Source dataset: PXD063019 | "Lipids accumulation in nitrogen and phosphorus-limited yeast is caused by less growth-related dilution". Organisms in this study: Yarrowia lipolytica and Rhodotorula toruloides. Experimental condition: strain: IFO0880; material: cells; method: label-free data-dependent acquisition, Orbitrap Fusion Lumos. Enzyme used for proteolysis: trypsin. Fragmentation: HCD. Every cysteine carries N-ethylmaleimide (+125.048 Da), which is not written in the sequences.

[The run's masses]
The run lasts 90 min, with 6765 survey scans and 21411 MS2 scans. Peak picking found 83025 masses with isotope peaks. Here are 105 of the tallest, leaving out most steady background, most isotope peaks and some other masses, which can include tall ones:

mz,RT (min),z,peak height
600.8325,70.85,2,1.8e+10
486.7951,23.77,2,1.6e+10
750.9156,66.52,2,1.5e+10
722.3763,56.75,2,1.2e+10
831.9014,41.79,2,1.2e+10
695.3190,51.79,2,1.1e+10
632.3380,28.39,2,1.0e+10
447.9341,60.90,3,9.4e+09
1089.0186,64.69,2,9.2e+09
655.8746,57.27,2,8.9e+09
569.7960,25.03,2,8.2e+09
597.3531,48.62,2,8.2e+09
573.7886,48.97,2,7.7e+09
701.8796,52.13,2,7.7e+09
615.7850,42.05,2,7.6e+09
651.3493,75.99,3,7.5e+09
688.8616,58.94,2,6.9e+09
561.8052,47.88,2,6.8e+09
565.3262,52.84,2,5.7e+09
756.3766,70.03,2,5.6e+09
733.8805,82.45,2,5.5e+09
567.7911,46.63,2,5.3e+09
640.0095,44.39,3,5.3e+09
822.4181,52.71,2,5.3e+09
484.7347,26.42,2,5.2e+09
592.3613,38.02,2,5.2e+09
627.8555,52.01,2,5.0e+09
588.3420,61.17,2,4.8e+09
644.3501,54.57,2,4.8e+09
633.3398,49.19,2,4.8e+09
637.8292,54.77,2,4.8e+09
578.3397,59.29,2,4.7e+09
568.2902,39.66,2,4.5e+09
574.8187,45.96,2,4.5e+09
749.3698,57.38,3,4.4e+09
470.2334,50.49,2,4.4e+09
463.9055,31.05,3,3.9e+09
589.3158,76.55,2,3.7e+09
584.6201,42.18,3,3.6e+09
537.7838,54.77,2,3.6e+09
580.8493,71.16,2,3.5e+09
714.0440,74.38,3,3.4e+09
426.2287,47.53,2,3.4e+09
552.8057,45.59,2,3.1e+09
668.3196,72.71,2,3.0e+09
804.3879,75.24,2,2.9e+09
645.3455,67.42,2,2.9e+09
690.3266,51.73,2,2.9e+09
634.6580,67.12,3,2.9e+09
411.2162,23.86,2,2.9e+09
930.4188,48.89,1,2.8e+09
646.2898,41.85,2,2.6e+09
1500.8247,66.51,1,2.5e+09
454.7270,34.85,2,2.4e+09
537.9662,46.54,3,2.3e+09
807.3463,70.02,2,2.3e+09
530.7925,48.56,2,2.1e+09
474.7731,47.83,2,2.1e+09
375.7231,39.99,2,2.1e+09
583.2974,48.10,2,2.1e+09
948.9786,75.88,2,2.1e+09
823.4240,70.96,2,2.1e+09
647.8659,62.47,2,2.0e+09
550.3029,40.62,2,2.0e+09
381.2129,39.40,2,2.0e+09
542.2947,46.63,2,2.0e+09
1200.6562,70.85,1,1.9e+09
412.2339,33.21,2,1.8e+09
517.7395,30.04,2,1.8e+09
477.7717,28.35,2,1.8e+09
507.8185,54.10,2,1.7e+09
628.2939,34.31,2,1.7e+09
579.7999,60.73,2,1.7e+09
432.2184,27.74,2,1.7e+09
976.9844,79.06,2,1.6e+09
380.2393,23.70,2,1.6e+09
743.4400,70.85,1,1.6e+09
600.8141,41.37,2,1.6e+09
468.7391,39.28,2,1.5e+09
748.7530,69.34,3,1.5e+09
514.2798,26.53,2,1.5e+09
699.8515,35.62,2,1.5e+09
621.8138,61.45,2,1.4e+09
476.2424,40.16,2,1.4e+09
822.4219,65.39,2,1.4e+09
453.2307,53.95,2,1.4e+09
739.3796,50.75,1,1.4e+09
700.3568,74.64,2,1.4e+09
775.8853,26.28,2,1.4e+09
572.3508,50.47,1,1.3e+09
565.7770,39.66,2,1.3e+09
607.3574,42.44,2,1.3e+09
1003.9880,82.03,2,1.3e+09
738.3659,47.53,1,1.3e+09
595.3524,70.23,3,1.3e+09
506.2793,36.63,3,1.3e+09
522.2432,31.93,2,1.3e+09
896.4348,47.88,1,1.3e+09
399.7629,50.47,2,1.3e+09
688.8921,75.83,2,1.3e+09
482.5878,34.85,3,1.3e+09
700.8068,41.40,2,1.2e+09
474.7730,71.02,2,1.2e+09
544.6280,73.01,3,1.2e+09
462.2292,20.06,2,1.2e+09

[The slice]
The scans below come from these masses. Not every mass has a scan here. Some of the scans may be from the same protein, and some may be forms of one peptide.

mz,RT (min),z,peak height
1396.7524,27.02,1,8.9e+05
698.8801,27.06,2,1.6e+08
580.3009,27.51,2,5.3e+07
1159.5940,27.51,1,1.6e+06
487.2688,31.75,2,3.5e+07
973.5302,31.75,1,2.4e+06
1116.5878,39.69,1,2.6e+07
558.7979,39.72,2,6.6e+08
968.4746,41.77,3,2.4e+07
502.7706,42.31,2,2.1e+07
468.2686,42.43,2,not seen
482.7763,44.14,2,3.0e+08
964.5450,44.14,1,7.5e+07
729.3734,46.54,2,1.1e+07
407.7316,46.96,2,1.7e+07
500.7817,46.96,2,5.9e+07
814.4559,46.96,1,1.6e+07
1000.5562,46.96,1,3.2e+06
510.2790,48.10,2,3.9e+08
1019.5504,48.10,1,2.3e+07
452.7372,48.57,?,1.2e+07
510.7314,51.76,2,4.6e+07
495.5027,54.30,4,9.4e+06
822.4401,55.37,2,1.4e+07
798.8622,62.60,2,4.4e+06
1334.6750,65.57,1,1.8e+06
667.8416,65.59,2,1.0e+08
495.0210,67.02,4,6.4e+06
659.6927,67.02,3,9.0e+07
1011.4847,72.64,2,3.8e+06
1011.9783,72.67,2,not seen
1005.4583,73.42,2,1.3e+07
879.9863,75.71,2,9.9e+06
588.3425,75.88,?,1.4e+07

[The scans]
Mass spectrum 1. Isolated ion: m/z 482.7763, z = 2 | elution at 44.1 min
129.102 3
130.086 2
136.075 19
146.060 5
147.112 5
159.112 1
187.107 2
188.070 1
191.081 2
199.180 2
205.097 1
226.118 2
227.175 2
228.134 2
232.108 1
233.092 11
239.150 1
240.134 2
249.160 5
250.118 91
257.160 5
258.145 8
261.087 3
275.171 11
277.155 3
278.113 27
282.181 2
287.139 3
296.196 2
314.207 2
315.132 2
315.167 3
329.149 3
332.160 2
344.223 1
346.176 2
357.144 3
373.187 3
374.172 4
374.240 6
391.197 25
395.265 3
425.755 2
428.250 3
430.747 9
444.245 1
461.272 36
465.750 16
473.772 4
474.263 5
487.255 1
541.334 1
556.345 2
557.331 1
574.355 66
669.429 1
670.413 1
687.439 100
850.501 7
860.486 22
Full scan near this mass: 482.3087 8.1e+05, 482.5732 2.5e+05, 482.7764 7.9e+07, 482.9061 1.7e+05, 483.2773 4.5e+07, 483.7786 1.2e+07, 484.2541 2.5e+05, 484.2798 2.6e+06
Possible identities:
- NYLISVQK	0.99
From: Clathrin heavy chain (FGENESH: predicted gene_5.177, A0A0K3CHW1)
Peak identities:
687.44  y6
250.12  a2
574.36  y5
461.27  y4
278.11  b2
391.20  b3
136.08  Y immonium
275.17  y2
258.15  y2-NH3
850.50  y7
374.24  y3
249.16  internal-YL-CO
474.26  p-NH3++
257.16  y2-H2O
147.11  y1
374.17  b3-NH3
473.77  p-H2O++
261.09  b2-NH3
129.10  y1-H2O
373.19  b3-H2O
277.16  internal-YL
428.25  internal-ISVQ
315.17  internal-SVQ
425.76  y7++
228.13  internal-VQ
199.18  internal-LI-CO
227.18  internal-LI
314.21  internal-LIS
556.35  y5-H2O
130.09  y1-NH3
187.11  internal-SV
296.20  internal-LIS-H2O
669.43  y6-H2O
670.41  y6-NH3
444.25  y4-NH3
344.22  y6++
557.33  y5-NH3
159.11  internal-SV-CO
487.26  b4-NH3

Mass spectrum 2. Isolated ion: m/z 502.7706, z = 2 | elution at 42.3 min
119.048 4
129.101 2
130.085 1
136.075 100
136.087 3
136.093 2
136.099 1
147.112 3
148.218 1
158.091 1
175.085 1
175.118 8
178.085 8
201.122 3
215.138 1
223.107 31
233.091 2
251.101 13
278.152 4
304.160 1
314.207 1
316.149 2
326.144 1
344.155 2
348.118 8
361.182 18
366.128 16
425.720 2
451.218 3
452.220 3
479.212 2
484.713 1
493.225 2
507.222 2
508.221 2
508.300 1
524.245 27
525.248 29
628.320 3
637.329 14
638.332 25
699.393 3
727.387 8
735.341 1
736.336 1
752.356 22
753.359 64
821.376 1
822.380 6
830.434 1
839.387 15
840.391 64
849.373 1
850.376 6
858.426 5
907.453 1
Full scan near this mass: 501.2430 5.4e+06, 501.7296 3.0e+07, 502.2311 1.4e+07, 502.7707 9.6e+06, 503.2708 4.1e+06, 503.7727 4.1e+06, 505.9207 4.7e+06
Possible identities:
- GRDIWVMK	0.30
From: Proteophosphoglycan ppg4 (FGENESH: predicted gene_1.295, A0A0K3C4C0), if the peptide is right
Peak identities:
727.39  b6
858.43  b7
278.15  y2
628.32  b5
147.11  y1
699.39  a6
129.10  y1-H2O
130.09  y1-NH3
830.43  a7

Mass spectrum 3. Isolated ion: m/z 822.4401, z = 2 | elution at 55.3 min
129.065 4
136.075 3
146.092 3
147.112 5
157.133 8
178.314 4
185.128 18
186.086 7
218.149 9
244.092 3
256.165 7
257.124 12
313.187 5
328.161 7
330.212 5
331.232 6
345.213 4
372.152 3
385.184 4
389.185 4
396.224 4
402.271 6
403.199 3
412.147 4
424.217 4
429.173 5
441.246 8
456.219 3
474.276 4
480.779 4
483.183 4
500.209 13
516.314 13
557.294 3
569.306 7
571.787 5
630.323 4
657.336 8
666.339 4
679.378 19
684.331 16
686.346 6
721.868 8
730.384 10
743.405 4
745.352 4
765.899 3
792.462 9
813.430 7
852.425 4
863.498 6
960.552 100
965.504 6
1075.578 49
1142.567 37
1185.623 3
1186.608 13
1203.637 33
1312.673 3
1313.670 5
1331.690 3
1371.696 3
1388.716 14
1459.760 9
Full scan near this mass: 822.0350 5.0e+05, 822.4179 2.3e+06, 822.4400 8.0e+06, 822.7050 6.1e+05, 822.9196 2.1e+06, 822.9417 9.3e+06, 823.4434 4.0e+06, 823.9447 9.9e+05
Possible identities:
- IAAGQQDPALYNALAK	0.99
From: Clathrin heavy chain (FGENESH: predicted gene_5.177, A0A0K3CHW1)
Peak identities:
960.55  y9
1075.58  y10
1203.64  y11
679.38  y6
185.13  b2
684.33  b7
1388.72  y13
516.31  y5
1186.61  y11-NH3
257.12  internal-QQ
730.38  y14++
218.15  y2
792.46  y7
1459.76  y14
721.87  y14-NH3++
441.25  b5
157.13  a2
813.43  p-H2O++
186.09  internal-GQ
328.16  internal-AAGQ
256.17  b3
569.31  b6
965.50  b10
863.50  y8
402.27  y4
686.35  y13-NH3++
331.23  y3
147.11  y1
429.17  internal-GQQD
313.19  b4
424.22  b5-NH3
852.43  b9
129.07  internal-AG
480.78  y9++
385.18  internal-AGQQ
630.32  internal-PALYNA
1185.62  y11-H2O
1331.69  y12
765.90  y15++
372.15  internal-QQD
244.09  internal-QD
1371.70  y13-NH3
136.08  Y immonium

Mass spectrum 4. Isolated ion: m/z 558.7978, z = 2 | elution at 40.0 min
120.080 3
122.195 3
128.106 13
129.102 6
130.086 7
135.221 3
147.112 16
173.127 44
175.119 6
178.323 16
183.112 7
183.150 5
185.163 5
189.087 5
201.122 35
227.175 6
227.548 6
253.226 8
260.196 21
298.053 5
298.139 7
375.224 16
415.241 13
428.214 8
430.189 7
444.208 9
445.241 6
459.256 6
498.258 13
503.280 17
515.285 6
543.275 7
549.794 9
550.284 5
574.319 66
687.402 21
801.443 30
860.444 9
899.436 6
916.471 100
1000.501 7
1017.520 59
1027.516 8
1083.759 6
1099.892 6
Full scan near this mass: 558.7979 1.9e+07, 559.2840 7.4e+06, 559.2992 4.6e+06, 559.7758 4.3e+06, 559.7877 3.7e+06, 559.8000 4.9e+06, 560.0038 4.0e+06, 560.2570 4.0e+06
Possible identities:
- VTDNLAQDIK	0.99
From: Cysteine synthase 1 (AAT19DRAFT_12031, A0A2T0AF42)
Peak identities:
916.47  y8
574.32  y5
1017.52  y9
173.13  a2
201.12  b2
801.44  y7
260.20  y2
687.40  y6
503.28  y4
375.22  y3
147.11  y1
549.79  p-H2O++
444.21  internal-TDNL
428.21  internal-LAQD
183.11  b2-H2O
298.14  b3-H2O
543.28  b5
130.09  y1-NH3
430.19  b4
129.10  y1-H2O
899.44  y8-NH3
550.28  p-NH3++

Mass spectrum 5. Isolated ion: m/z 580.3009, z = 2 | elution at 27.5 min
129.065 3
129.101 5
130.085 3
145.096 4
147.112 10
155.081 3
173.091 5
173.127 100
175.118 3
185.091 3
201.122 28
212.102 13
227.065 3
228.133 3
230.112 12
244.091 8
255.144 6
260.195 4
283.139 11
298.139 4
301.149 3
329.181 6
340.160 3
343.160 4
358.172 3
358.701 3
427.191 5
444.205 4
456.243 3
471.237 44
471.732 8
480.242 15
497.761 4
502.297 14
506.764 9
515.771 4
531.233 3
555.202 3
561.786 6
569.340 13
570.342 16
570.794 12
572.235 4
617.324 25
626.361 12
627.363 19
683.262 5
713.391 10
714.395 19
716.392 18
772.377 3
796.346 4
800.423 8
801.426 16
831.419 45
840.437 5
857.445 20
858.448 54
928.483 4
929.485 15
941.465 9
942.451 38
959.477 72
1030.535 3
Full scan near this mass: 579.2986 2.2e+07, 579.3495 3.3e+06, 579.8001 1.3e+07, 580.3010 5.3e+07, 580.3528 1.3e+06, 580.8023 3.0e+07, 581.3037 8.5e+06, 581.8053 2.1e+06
Possible identities:
- TVQDVDNQIK	0.99
From: Nuclear segregation protein Bfr1 (FGENESH: predicted gene_11.119, A0A0K3CM39)
Peak identities:
173.13  a2
959.48  y8
831.42  y7
471.24  y8-H2O++
942.45  y8-NH3
201.12  b2
617.32  y5
716.39  y6
480.24  y8++
502.30  y4
147.11  y1
941.47  y8-H2O
244.09  internal-QD
471.73  y8-NH3++
329.18  b3
129.10  y1-H2O
260.20  y2
444.21  b4
343.16  internal-VQD
228.13  internal-VQ
130.09  y1-NH3
358.70  y6++
Likely co-fragmented peptide: GATAGSSGPPSLR, 2+, precursor 579.30. Ions: b2 129.07, y1 175.12, b3 230.11, b4 301.15, b5 358.17, y5 569.34, y6 626.36, y7 713.39, y8 800.42, y9 857.45, y10 928.48

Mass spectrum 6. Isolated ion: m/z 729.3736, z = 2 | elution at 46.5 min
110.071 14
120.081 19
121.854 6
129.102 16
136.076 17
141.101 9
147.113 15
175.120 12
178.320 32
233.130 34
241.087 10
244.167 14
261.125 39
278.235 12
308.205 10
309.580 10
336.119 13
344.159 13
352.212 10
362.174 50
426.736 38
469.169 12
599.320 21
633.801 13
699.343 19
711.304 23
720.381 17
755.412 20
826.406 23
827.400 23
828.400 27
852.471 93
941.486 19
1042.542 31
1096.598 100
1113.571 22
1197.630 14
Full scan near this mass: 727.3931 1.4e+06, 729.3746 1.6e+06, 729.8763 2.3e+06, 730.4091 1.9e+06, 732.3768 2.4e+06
Possible identities:
- PYTPFPPAQQPSK	0.85
From: KRR1 small subunit processome component (FGENESH: predicted gene_1.542, A0A0K3CC05)
Peak identities:
1096.60  y10
852.47  y8
362.17  b3
261.13  b2
426.74  y8++
233.13  a2
599.32  y11++
755.41  y7
120.08  F immonium
720.38  p-H2O++
136.08  Y immonium
129.10  y1-H2O
147.11  y1
1197.63  y11
344.16  b3-H2O

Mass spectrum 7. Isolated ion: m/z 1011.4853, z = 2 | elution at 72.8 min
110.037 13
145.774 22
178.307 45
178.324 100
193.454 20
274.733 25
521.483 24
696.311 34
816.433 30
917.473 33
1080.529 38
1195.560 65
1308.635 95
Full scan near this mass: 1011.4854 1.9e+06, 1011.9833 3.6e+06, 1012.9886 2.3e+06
Possible identities:
- ELGADEVIDYTAEDVVQR	0.90
From: Enoyl reductase (ER) domain-containing protein (AAT19DRAFT_16436, A0A2T0A3C5)
Peak identities:
1308.64  y11
1195.56  y10
1080.53  y9
696.31  b7-H2O
917.47  y8
816.43  y7

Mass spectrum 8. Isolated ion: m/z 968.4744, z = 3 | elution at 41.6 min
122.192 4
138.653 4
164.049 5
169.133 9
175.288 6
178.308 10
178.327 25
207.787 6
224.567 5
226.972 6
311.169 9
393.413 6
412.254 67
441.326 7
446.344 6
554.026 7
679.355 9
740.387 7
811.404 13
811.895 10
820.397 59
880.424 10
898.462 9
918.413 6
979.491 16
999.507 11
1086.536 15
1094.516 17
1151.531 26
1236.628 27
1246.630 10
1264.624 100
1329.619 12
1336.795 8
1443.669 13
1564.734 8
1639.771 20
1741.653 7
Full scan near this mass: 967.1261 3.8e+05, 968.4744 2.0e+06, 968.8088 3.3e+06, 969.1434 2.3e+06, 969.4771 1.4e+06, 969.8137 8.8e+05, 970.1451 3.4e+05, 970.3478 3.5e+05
Possible identities:
- RGPPAAEGSGVN[Deamidated]GIPVNGDASTSAEAQPPAK	0.90
From: KRR1 small subunit processome component (FGENESH: predicted gene_1.542, A0A0K3CC05)
Peak identities:
1264.62  b14
412.25  y4
820.40  y17++
1236.63  a14
1151.53  b13
1639.77  y17
1094.52  b12
979.49  b11
1086.54  y11
1443.67  y15
1329.62  y14
999.51  y10
880.42  b10
311.17  internal-PVN
898.46  y9
679.36  b7
740.39  y7

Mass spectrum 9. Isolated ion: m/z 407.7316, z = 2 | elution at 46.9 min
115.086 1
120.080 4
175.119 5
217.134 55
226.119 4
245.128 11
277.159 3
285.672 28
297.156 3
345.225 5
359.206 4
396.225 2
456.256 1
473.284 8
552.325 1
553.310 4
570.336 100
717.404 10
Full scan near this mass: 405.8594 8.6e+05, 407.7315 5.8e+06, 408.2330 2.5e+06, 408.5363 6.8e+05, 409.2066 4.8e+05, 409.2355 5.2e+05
Possible identities:
- PFPQAVR	0.99
From: KRR1 small subunit processome component (FGENESH: predicted gene_1.542, A0A0K3CC05)
Peak identities:
570.34  y5
217.13  a2
285.67  y5++
245.13  b2
717.40  y6
473.28  y4
345.23  y3
175.12  y1
120.08  F immonium
553.31  y5-NH3
226.12  internal-PQ
359.21  y6++
297.16  internal-PQA
277.16  y5-NH3++
396.23  internal-PQAV
456.26  y4-NH3

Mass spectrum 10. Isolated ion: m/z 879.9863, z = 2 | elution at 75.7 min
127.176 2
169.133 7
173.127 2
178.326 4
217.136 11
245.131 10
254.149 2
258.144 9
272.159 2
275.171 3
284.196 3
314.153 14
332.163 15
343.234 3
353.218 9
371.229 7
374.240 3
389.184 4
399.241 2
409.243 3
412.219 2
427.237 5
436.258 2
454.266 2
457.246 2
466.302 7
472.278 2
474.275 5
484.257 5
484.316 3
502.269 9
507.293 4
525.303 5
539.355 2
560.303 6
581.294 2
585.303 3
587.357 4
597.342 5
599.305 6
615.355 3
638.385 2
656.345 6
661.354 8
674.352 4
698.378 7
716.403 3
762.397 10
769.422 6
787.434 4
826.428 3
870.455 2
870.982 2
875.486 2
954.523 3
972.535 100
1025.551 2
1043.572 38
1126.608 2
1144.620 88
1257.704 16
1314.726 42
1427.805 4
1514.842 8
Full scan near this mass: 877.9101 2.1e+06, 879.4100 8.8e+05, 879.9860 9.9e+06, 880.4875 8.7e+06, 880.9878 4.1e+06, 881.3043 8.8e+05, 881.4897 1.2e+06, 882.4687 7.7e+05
Possible identities:
- LMSLGITAPLTTGEVQK	0.99
From: Nuclear segregation protein Bfr1 (FGENESH: predicted gene_11.119, A0A0K3CM39)
Peak identities:
972.54  y9
1144.62  y11
1314.73  y13
1043.57  y10
1257.70  y12
332.16  b3
314.15  b3-H2O
217.14  a2
762.40  y7
245.13  b2
258.14  y2-NH3
502.27  b5
1514.84  y15
661.35  y6
371.23  internal-SLGI
769.42  b8-H2O
560.30  y5
599.31  internal-PLTTGE
484.26  b5-H2O
427.24  b4-H2O
474.28  a5
597.34  b6-H2O
1427.81  y14
787.43  b8
587.36  a6
389.18  internal-MSLG
954.52  y9-H2O
374.24  y3
716.40  b7
615.36  b6
275.17  y2
284.20  internal-LGI
1126.61  y11-H2O
254.15  internal-GIT-H2O
875.49  y8
870.98  p-H2O++
272.16  internal-GIT

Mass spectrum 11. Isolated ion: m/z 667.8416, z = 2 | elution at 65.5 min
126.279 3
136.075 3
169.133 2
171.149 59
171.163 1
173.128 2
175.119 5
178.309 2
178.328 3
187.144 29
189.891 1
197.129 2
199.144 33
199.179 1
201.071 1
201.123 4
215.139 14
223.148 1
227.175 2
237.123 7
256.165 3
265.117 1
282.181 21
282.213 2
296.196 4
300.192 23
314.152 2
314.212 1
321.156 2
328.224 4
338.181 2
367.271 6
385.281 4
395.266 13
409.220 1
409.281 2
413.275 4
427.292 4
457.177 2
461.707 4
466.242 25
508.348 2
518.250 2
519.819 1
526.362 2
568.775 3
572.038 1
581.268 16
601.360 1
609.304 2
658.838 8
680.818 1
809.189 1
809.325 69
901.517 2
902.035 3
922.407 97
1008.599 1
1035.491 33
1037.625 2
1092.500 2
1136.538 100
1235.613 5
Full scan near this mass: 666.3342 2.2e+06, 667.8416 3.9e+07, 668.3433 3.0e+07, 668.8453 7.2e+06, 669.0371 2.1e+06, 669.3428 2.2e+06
Possible identities:
- VVTILCDGAYR	0.99
From: Cysteine synthase 1 (AAT19DRAFT_12031, A0A2T0AF42)
Peak identities:
1136.54  y9
922.41  y7
809.33  y6
171.15  a2
199.14  b2
1035.49  y8
187.14  internal-TI-CO
466.24  y4
300.19  b3
282.18  b3-H2O
581.27  y5
215.14  internal-TI
395.27  b4-H2O
658.84  p-H2O++
175.12  y1
1235.61  y10
328.22  internal-TIL
413.28  b4
201.12  internal-VT
427.29  internal-VTIL
461.71  y7++
385.28  a4
568.78  y9++
136.08  Y immonium
609.30  y10-H2O++
338.18  y2
518.25  y8++
197.13  internal-TI-H2O
173.13  internal-VT-CO
321.16  y2-NH3
526.36  b5
508.35  b5-H2O
227.18  internal-IL
457.18  internal-LCD
199.18  internal-IL-CO
409.22  y3

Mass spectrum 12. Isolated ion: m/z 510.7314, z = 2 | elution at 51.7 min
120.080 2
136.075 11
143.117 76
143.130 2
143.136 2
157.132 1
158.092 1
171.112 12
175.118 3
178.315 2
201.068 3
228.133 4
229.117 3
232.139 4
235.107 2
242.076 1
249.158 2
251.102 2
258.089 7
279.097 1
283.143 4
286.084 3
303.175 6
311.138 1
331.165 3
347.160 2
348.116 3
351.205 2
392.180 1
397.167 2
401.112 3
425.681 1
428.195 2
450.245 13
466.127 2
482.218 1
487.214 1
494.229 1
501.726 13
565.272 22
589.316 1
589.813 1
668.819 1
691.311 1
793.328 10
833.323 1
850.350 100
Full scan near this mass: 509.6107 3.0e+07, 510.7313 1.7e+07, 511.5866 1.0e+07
Possible identities:
- GIGCDFAGR	0.99
From: Enoyl reductase (ER) domain-containing protein (AAT19DRAFT_16436, A0A2T0A3C5)
Peak identities:
850.35  y7
143.12  a2
565.27  y5
501.73  p-H2O++
450.25  y4
171.11  b2
793.33  y6
258.09  internal-GC-CO
303.18  y3
228.13  b3
283.14  y5++
232.14  y2
401.11  internal-GCD
286.08  internal-GC
175.12  y1
120.08  F immonium
397.17  y6++
482.22  y8++
425.68  y7++
158.09  y1-NH3
833.32  y7-NH3

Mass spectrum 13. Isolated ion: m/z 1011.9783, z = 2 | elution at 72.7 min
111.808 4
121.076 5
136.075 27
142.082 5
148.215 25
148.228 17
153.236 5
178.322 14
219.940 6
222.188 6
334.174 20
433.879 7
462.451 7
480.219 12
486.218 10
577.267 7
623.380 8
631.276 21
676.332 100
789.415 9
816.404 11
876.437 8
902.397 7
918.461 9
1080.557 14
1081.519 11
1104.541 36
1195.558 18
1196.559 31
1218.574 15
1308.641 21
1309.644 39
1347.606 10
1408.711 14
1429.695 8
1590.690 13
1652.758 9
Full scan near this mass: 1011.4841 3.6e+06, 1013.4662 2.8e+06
Compared with scan 7, this peptide measures about 0.99 Da heavier. Moved by the same mass: that scan's y8 to 918.46, y9 to 1081.52, y10 to 1196.56, y11 to 1309.64.
Possible identities:
- ELGADEVIDYTAEDVVQ[Deamidated]R	0.80
From: Enoyl reductase (ER) domain-containing protein (AAT19DRAFT_16436, A0A2T0A3C5), if the peptide is right
Peak identities:
1309.64  y11
1196.56  y10
136.08  Y immonium
1408.71  y12
1081.52  y9
486.22  b5
1652.76  y14
918.46  y8

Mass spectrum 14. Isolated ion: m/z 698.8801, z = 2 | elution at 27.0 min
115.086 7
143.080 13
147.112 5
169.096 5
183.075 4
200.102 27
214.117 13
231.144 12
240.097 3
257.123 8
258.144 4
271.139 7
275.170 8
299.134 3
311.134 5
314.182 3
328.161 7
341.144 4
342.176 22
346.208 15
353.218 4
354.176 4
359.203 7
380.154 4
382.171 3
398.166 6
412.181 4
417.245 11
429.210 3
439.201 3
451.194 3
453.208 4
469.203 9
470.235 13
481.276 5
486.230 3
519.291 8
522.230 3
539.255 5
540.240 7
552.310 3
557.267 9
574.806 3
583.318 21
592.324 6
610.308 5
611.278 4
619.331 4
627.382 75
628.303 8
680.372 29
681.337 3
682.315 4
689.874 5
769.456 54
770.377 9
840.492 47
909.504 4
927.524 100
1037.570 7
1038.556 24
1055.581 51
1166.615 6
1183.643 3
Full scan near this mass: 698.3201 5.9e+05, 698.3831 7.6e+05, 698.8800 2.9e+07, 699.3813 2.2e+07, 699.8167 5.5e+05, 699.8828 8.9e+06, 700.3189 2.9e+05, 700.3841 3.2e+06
Possible identities:
- AAAQQSAAAPLAAQK	0.99
From: Nuclear segregation protein Bfr1 (FGENESH: predicted gene_11.119, A0A0K3CM39)
Peak identities:
927.52  y10
627.38  y6
769.46  y8
1055.58  y11
840.49  y9
200.10  internal-AQ
1038.56  y11-NH3
342.18  b4
583.32  y12-H2O++
346.21  y3
143.08  b2
214.12  b3
470.24  b5
417.25  y4
770.38  b9
557.27  b6
519.29  y11-H2O++
275.17  y2
257.12  internal-QQ
628.30  b7
328.16  internal-AQQ
271.14  internal-AAQ
540.24  b6-NH3
1037.57  y11-H2O
115.09  a2
1166.62  y12-NH3
592.32  y12++
689.87  p-H2O++
539.26  b6-H2O
169.10  internal-AP
147.11  y1
481.28  internal-PLAAQ
611.28  b7-NH3
258.14  y2-NH3
453.21  b5-NH3
682.32  b8-NH3
619.33  y13-NH3++
353.22  internal-AAPL
1183.64  y12
681.34  b8-H2O
314.18  a4

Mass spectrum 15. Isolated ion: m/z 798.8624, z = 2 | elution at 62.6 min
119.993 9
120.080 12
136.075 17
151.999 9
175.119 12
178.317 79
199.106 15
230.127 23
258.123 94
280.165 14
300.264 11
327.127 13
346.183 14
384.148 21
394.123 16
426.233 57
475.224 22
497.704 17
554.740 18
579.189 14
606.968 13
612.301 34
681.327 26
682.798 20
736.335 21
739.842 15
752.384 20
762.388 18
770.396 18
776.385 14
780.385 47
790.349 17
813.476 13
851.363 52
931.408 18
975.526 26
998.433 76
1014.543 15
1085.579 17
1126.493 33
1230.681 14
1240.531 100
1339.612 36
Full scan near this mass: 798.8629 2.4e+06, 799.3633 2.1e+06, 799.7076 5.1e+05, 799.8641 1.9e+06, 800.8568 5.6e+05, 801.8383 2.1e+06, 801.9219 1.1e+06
Possible identities:
- AWVNQFDNFEGNR	0.99
From: Cysteine synthase 1 (AAT19DRAFT_12031, A0A2T0AF42)
Peak identities:
1240.53  y10
258.12  b2
998.43  y8
851.36  y7
1339.61  y11
1126.49  y9
230.13  a2
475.22  y4
736.34  y6
554.74  y9-H2O++
790.35  p-NH3++
346.18  y3
175.12  y1
120.08  F immonium

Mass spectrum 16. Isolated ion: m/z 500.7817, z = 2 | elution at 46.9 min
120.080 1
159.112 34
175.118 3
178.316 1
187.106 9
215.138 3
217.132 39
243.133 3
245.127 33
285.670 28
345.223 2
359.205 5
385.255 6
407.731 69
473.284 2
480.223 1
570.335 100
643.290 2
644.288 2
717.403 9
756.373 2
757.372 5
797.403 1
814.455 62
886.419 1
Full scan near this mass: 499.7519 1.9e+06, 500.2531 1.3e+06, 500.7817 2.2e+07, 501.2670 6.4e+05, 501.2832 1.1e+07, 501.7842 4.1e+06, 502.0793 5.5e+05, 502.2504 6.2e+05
Relative to scan 9, this peptide measures about 186.10 Da heavier. The two peak together, so the shorter may have broken off the longer in the ion source. Shared peaks include that scan's y1, y3, y4, y5, y5++, y6 and y6++.
Possible identities:
- SVPFPQAVR	0.99
From: KRR1 small subunit processome component (FGENESH: predicted gene_1.542, A0A0K3CC05)
Peak identities:
570.34  y5
407.73  y7++
814.46  y7
217.13  internal-PF-CO
159.11  a2
245.13  internal-PF
285.67  y5++
187.11  b2
717.40  y6
359.21  y6++
175.12  y1
345.22  y3
473.28  y4
120.08  F immonium

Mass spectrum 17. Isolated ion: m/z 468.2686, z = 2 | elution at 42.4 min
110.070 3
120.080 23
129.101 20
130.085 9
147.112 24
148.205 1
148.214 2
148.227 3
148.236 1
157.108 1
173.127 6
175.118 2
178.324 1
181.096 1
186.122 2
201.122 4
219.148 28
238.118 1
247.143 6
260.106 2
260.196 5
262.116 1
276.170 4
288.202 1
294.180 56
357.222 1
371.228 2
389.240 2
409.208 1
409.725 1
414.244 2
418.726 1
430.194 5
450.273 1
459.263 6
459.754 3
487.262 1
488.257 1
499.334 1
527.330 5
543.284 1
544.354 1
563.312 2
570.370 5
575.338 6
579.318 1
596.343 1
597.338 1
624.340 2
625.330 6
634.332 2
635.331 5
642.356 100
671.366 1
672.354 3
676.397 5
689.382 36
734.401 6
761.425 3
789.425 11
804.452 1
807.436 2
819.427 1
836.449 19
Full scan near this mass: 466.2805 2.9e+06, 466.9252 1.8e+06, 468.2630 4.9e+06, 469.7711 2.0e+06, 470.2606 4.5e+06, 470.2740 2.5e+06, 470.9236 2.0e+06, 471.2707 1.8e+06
Possible identities:
- RSLGLDFK	0.98
From: CAIB/BAIF family enzyme (AAT19DRAFT_9923, A0A2T0A1B5)
Peak identities:
642.36  b6
294.18  y2
147.11  y1
120.08  F immonium
129.10  y1-H2O
789.43  b7
130.09  y1-NH3
459.26  p-H2O++
173.13  internal-SL-CO
625.33  b6-NH3
527.33  b5
276.17  y2-H2O
201.12  internal-SL
761.43  y7-H2O
459.75  p-NH3++
414.24  b4
371.23  internal-SLGL
624.34  b6-H2O
499.33  a5
357.22  b3
579.32  y5
409.21  y3

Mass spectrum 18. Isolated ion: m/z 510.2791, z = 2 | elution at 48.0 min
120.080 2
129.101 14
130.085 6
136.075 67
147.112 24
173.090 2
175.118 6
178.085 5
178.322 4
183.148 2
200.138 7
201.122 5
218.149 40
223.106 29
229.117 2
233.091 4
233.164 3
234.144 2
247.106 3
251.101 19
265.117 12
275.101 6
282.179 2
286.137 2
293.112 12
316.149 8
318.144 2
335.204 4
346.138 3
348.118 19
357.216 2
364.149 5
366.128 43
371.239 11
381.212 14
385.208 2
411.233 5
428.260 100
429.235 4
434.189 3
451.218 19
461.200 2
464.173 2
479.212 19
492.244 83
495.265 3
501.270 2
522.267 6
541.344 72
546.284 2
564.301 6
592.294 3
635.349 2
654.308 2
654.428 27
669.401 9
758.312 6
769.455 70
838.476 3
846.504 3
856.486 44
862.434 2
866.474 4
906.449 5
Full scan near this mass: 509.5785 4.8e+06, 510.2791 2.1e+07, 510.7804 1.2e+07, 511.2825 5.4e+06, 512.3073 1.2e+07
Possible identities:
- YSDLIGPVR	0.99
From: Clathrin heavy chain (FGENESH: predicted gene_5.177, A0A0K3CHW1)
Peak identities:
428.26  y4
541.34  y5
769.46  y7
136.08  Y immonium
856.49  y8
366.13  b3
223.11  a2
654.43  y6
451.22  a4
251.10  b2
479.21  b4
348.12  b3-H2O
371.24  y3
316.15  internal-SDL
564.30  a5
175.12  y1
201.12  internal-DL-CO
411.23  y4-NH3
233.09  b2-H2O
429.24  internal-SDLI
592.29  b5
838.48  y8-H2O
501.27  p-H2O++
229.12  internal-DL
461.20  b4-H2O

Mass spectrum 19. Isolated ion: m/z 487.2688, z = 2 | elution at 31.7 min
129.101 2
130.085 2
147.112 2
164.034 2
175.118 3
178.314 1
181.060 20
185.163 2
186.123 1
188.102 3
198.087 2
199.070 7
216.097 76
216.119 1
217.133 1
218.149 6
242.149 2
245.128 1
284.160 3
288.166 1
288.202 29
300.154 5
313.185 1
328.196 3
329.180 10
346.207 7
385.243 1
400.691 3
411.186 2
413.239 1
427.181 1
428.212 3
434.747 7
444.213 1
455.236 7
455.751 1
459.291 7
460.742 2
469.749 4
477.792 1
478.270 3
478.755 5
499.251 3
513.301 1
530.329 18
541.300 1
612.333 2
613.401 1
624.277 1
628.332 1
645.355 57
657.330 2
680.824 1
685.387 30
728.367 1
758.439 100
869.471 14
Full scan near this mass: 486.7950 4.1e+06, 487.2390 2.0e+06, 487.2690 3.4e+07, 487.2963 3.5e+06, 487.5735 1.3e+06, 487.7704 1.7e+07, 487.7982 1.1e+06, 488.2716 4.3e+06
Possible identities:
- SQIDALQAK	0.99
From: Nuclear segregation protein Bfr1 (FGENESH: predicted gene_11.119, A0A0K3CM39)
Peak identities:
758.44  y7
216.10  b2
645.36  y6
530.33  y5
869.47  y8-NH3
329.18  b3
434.75  y8-H2O++
346.21  y3
199.07  b2-NH3
459.29  y4
218.15  y2
300.15  internal-IDA
478.76  p-NH3++
328.20  y3-H2O
428.21  internal-QIDA
188.10  a2
242.15  internal-QI
147.11  y1
198.09  b2-H2O
129.10  y1-H2O
130.09  y1-NH3
313.19  internal-ALQ
413.24  internal-IDAL
628.33  b6
427.18  b4-NH3
513.30  y5-NH3

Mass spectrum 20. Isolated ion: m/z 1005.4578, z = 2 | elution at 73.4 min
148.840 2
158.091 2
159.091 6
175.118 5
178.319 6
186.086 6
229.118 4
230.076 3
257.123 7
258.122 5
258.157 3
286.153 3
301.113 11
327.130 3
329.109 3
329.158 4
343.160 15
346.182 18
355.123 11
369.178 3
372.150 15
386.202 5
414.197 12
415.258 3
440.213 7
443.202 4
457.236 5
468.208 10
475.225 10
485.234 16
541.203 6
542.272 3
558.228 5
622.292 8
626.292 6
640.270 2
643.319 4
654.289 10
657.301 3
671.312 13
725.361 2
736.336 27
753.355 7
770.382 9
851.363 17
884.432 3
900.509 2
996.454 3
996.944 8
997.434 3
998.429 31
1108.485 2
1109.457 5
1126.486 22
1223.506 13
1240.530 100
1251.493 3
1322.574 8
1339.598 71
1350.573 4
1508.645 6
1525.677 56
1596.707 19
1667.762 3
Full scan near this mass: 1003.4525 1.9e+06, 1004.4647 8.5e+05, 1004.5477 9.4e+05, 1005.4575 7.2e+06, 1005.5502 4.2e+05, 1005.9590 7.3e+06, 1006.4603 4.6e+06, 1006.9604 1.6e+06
Relative to scan 15, this peptide measures about 413.19 Da heavier. Recurring here: that scan's y3, y4, y6, y7, y8, y9, y10 and y11. Moved by the same mass: that scan's b2 to 671.31 (b6 here).
Possible identities:
- LDNAAWVNQFDNFEGNR	0.99
From: Cysteine synthase 1 (AAT19DRAFT_12031, A0A2T0AF42)
Peak identities:
1240.53  y10
1339.60  y11
1525.68  y12
998.43  y8
736.34  y6
1126.49  y9
1596.71  y13
346.18  y3
851.36  y7
485.23  b5
372.15  internal-DNAA
343.16  b3
1223.51  y10-NH3
671.31  b6
414.20  b4
301.11  internal-DNA
468.21  b5-NH3
654.29  b6-NH3
475.23  y4
770.38  b7
622.29  y5
1322.57  y11-NH3
996.94  p-NH3++
753.36  b7-NH3
257.12  internal-NAA
159.09  W immonium
1508.65  y12-NH3
186.09  internal-NA
175.12  y1
1109.46  y9-NH3
386.20  a4
258.12  internal-AW
457.24  a5
229.12  b2
643.32  a6
443.20  internal-NAAW
329.16  y3-NH3
230.08  internal-DN
996.45  p-H2O++
1667.76  y14
258.16  internal-WV-CO
286.15  internal-WV
158.09  y1-NH3
1108.49  y9-H2O

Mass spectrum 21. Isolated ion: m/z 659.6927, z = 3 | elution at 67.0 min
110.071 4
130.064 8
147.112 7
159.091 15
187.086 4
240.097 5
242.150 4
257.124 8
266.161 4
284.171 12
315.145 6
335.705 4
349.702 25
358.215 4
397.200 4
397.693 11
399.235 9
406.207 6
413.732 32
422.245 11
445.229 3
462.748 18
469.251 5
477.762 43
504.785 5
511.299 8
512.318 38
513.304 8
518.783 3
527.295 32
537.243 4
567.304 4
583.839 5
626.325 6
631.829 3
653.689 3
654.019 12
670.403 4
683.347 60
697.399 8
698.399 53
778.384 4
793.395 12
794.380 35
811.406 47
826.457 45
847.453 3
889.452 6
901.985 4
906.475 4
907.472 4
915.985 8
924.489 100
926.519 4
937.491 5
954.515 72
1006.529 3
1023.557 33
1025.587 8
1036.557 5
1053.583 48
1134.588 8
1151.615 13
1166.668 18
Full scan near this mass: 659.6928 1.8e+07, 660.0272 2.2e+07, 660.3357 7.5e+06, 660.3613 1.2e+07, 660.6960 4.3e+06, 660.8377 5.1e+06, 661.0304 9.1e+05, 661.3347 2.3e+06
Possible identities:
- RLELWQQVLQGDNLHK	0.99
From: Clathrin heavy chain (FGENESH: predicted gene_5.177, A0A0K3CHW1)
Peak identities:
924.49  y8
954.52  b7
683.35  y6
698.40  b5
1053.58  b8
811.41  y7
826.46  b6
477.76  b7++
512.32  b4
794.38  y7-NH3
1023.56  y9
527.30  b8++
413.73  b6++
349.70  b5++
462.75  y8++
1166.67  b9
159.09  W immonium
1151.62  y10
284.17  y2
793.40  y7-H2O
654.02  p-NH3+++
397.69  y7-NH3++
399.24  b3
257.12  internal-QQ
1025.59  a8
915.99  b15++
1134.59  y10-NH3
511.30  y4
147.11  y1
406.21  y7++
315.15  internal-WQ
626.33  y5
1036.56  b8-NH3
583.84  b9++
469.25  b7-NH3++
937.49  b7-NH3
242.15  internal-LQ
567.30  y10-H2O++
907.47  y8-H2O 13C
397.20  y7-H2O++
926.52  a7
110.07  H immonium
906.48  y8-H2O
266.16  y2-H2O
901.99  y15-H2O++
670.40  a5
1006.53  y9-NH3
653.69  p-H2O+++
518.78  b8-NH3++
631.83  y11-NH3++
847.45  b14++

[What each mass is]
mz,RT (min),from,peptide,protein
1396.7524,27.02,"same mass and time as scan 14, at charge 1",AAAQQSAAAPLAAQK,Nuclear segregation protein Bfr1 (A0A0K3CM39)
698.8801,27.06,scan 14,AAAQQSAAAPLAAQK,Nuclear segregation protein Bfr1 (A0A0K3CM39)
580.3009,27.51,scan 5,TVQDVDNQIK,Nuclear segregation protein Bfr1 (A0A0K3CM39)
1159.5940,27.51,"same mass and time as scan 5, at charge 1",TVQDVDNQIK,Nuclear segregation protein Bfr1 (A0A0K3CM39)
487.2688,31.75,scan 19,SQIDALQAK,Nuclear segregation protein Bfr1 (A0A0K3CM39)
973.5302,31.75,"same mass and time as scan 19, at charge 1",SQIDALQAK,Nuclear segregation protein Bfr1 (A0A0K3CM39)
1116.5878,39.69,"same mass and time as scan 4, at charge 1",VTDNLAQDIK,Cysteine synthase 1 (A0A2T0AF42)
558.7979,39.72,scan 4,VTDNLAQDIK,Cysteine synthase 1 (A0A2T0AF42)
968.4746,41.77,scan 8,RGPPAAEGSGVN[Deamidated]GIPVNGDASTSAEAQPPAK,KRR1 small subunit processome component (A0A0K3CC05)
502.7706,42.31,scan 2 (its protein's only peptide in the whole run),GRDIWVMK (only a guess),"Proteophosphoglycan ppg4 (A0A0K3C4C0), if the peptide is right (rests on one peptide)"
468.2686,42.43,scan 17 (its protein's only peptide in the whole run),RSLGLDFK,CAIB/BAIF family enzyme (A0A2T0A1B5) (rests on one peptide)
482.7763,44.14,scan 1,NYLISVQK,Clathrin heavy chain (A0A0K3CHW1)
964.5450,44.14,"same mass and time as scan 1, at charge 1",NYLISVQK,Clathrin heavy chain (A0A0K3CHW1)
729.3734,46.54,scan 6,PYTPFPPAQQPSK,KRR1 small subunit processome component (A0A0K3CC05)
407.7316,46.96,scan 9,PFPQAVR,KRR1 small subunit processome component (A0A0K3CC05)
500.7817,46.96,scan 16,SVPFPQAVR,KRR1 small subunit processome component (A0A0K3CC05)
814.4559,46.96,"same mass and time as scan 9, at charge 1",PFPQAVR,KRR1 small subunit processome component (A0A0K3CC05)
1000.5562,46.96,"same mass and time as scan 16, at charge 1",SVPFPQAVR,KRR1 small subunit processome component (A0A0K3CC05)
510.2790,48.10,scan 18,YSDLIGPVR,Clathrin heavy chain (A0A0K3CHW1)
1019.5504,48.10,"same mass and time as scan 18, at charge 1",YSDLIGPVR,Clathrin heavy chain (A0A0K3CHW1)
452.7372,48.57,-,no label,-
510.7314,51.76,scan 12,GIGCDFAGR,Enoyl reductase (ER) domain-containing protein (A0A2T0A3C5)
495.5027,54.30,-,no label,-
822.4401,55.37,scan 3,IAAGQQDPALYNALAK,Clathrin heavy chain (A0A0K3CHW1)
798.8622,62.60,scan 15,AWVNQFDNFEGNR,Cysteine synthase 1 (A0A2T0AF42)
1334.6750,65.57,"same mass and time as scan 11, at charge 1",VVTILCDGAYR,Cysteine synthase 1 (A0A2T0AF42)
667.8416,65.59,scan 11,VVTILCDGAYR,Cysteine synthase 1 (A0A2T0AF42)
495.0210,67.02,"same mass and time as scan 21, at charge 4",RLELWQQVLQGDNLHK,Clathrin heavy chain (A0A0K3CHW1)
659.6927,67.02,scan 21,RLELWQQVLQGDNLHK,Clathrin heavy chain (A0A0K3CHW1)
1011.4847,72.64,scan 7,ELGADEVIDYTAEDVVQR,Enoyl reductase (ER) domain-containing protein (A0A2T0A3C5)
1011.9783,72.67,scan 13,ELGADEVIDYTAEDVVQ[Deamidated]R (uncertain),"Enoyl reductase (ER) domain-containing protein (A0A2T0A3C5), if the peptide is right"
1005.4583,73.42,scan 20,LDNAAWVNQFDNFEGNR,Cysteine synthase 1 (A0A2T0AF42)
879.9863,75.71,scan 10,LMSLGITAPLTTGEVQK,Nuclear segregation protein Bfr1 (A0A0K3CM39)
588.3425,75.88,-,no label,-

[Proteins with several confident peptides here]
- Scans 1, 3, 18 and 21: 4 peptides of Clathrin heavy chain (FGENESH: predicted gene_5.177, A0A0K3CHW1). These scans cover residues 702-710, 879-894, 965-980 and 1463-1470 of its 1662 residues.
- Scans 4, 11, 15 and 20: 4 peptides of Cysteine synthase 1 (AAT19DRAFT_12031, A0A2T0AF42). These scans cover residues 183-199, 286-295 and 347-357 of its 388 residues.
- Scans 5, 10, 14 and 19: 4 peptides of Nuclear segregation protein Bfr1 (FGENESH: predicted gene_11.119, A0A0K3CM39). These scans cover residues 23-37, 72-80, 155-164 and 446-462 of its 560 residues.
- Scans 6, 8, 9 and 16: 4 peptides of KRR1 small subunit processome component (FGENESH: predicted gene_1.542, A0A0K3CC05). These scans cover residues 143-151, 271-301 and 309-321 of its 394 residues.
- Scans 7 and 12: 2 peptides of Enoyl reductase (ER) domain-containing protein (AAT19DRAFT_16436, A0A2T0A3C5). These scans cover residues 74-82 and 220-237 of its 381 residues. Scan 13 may belong here too.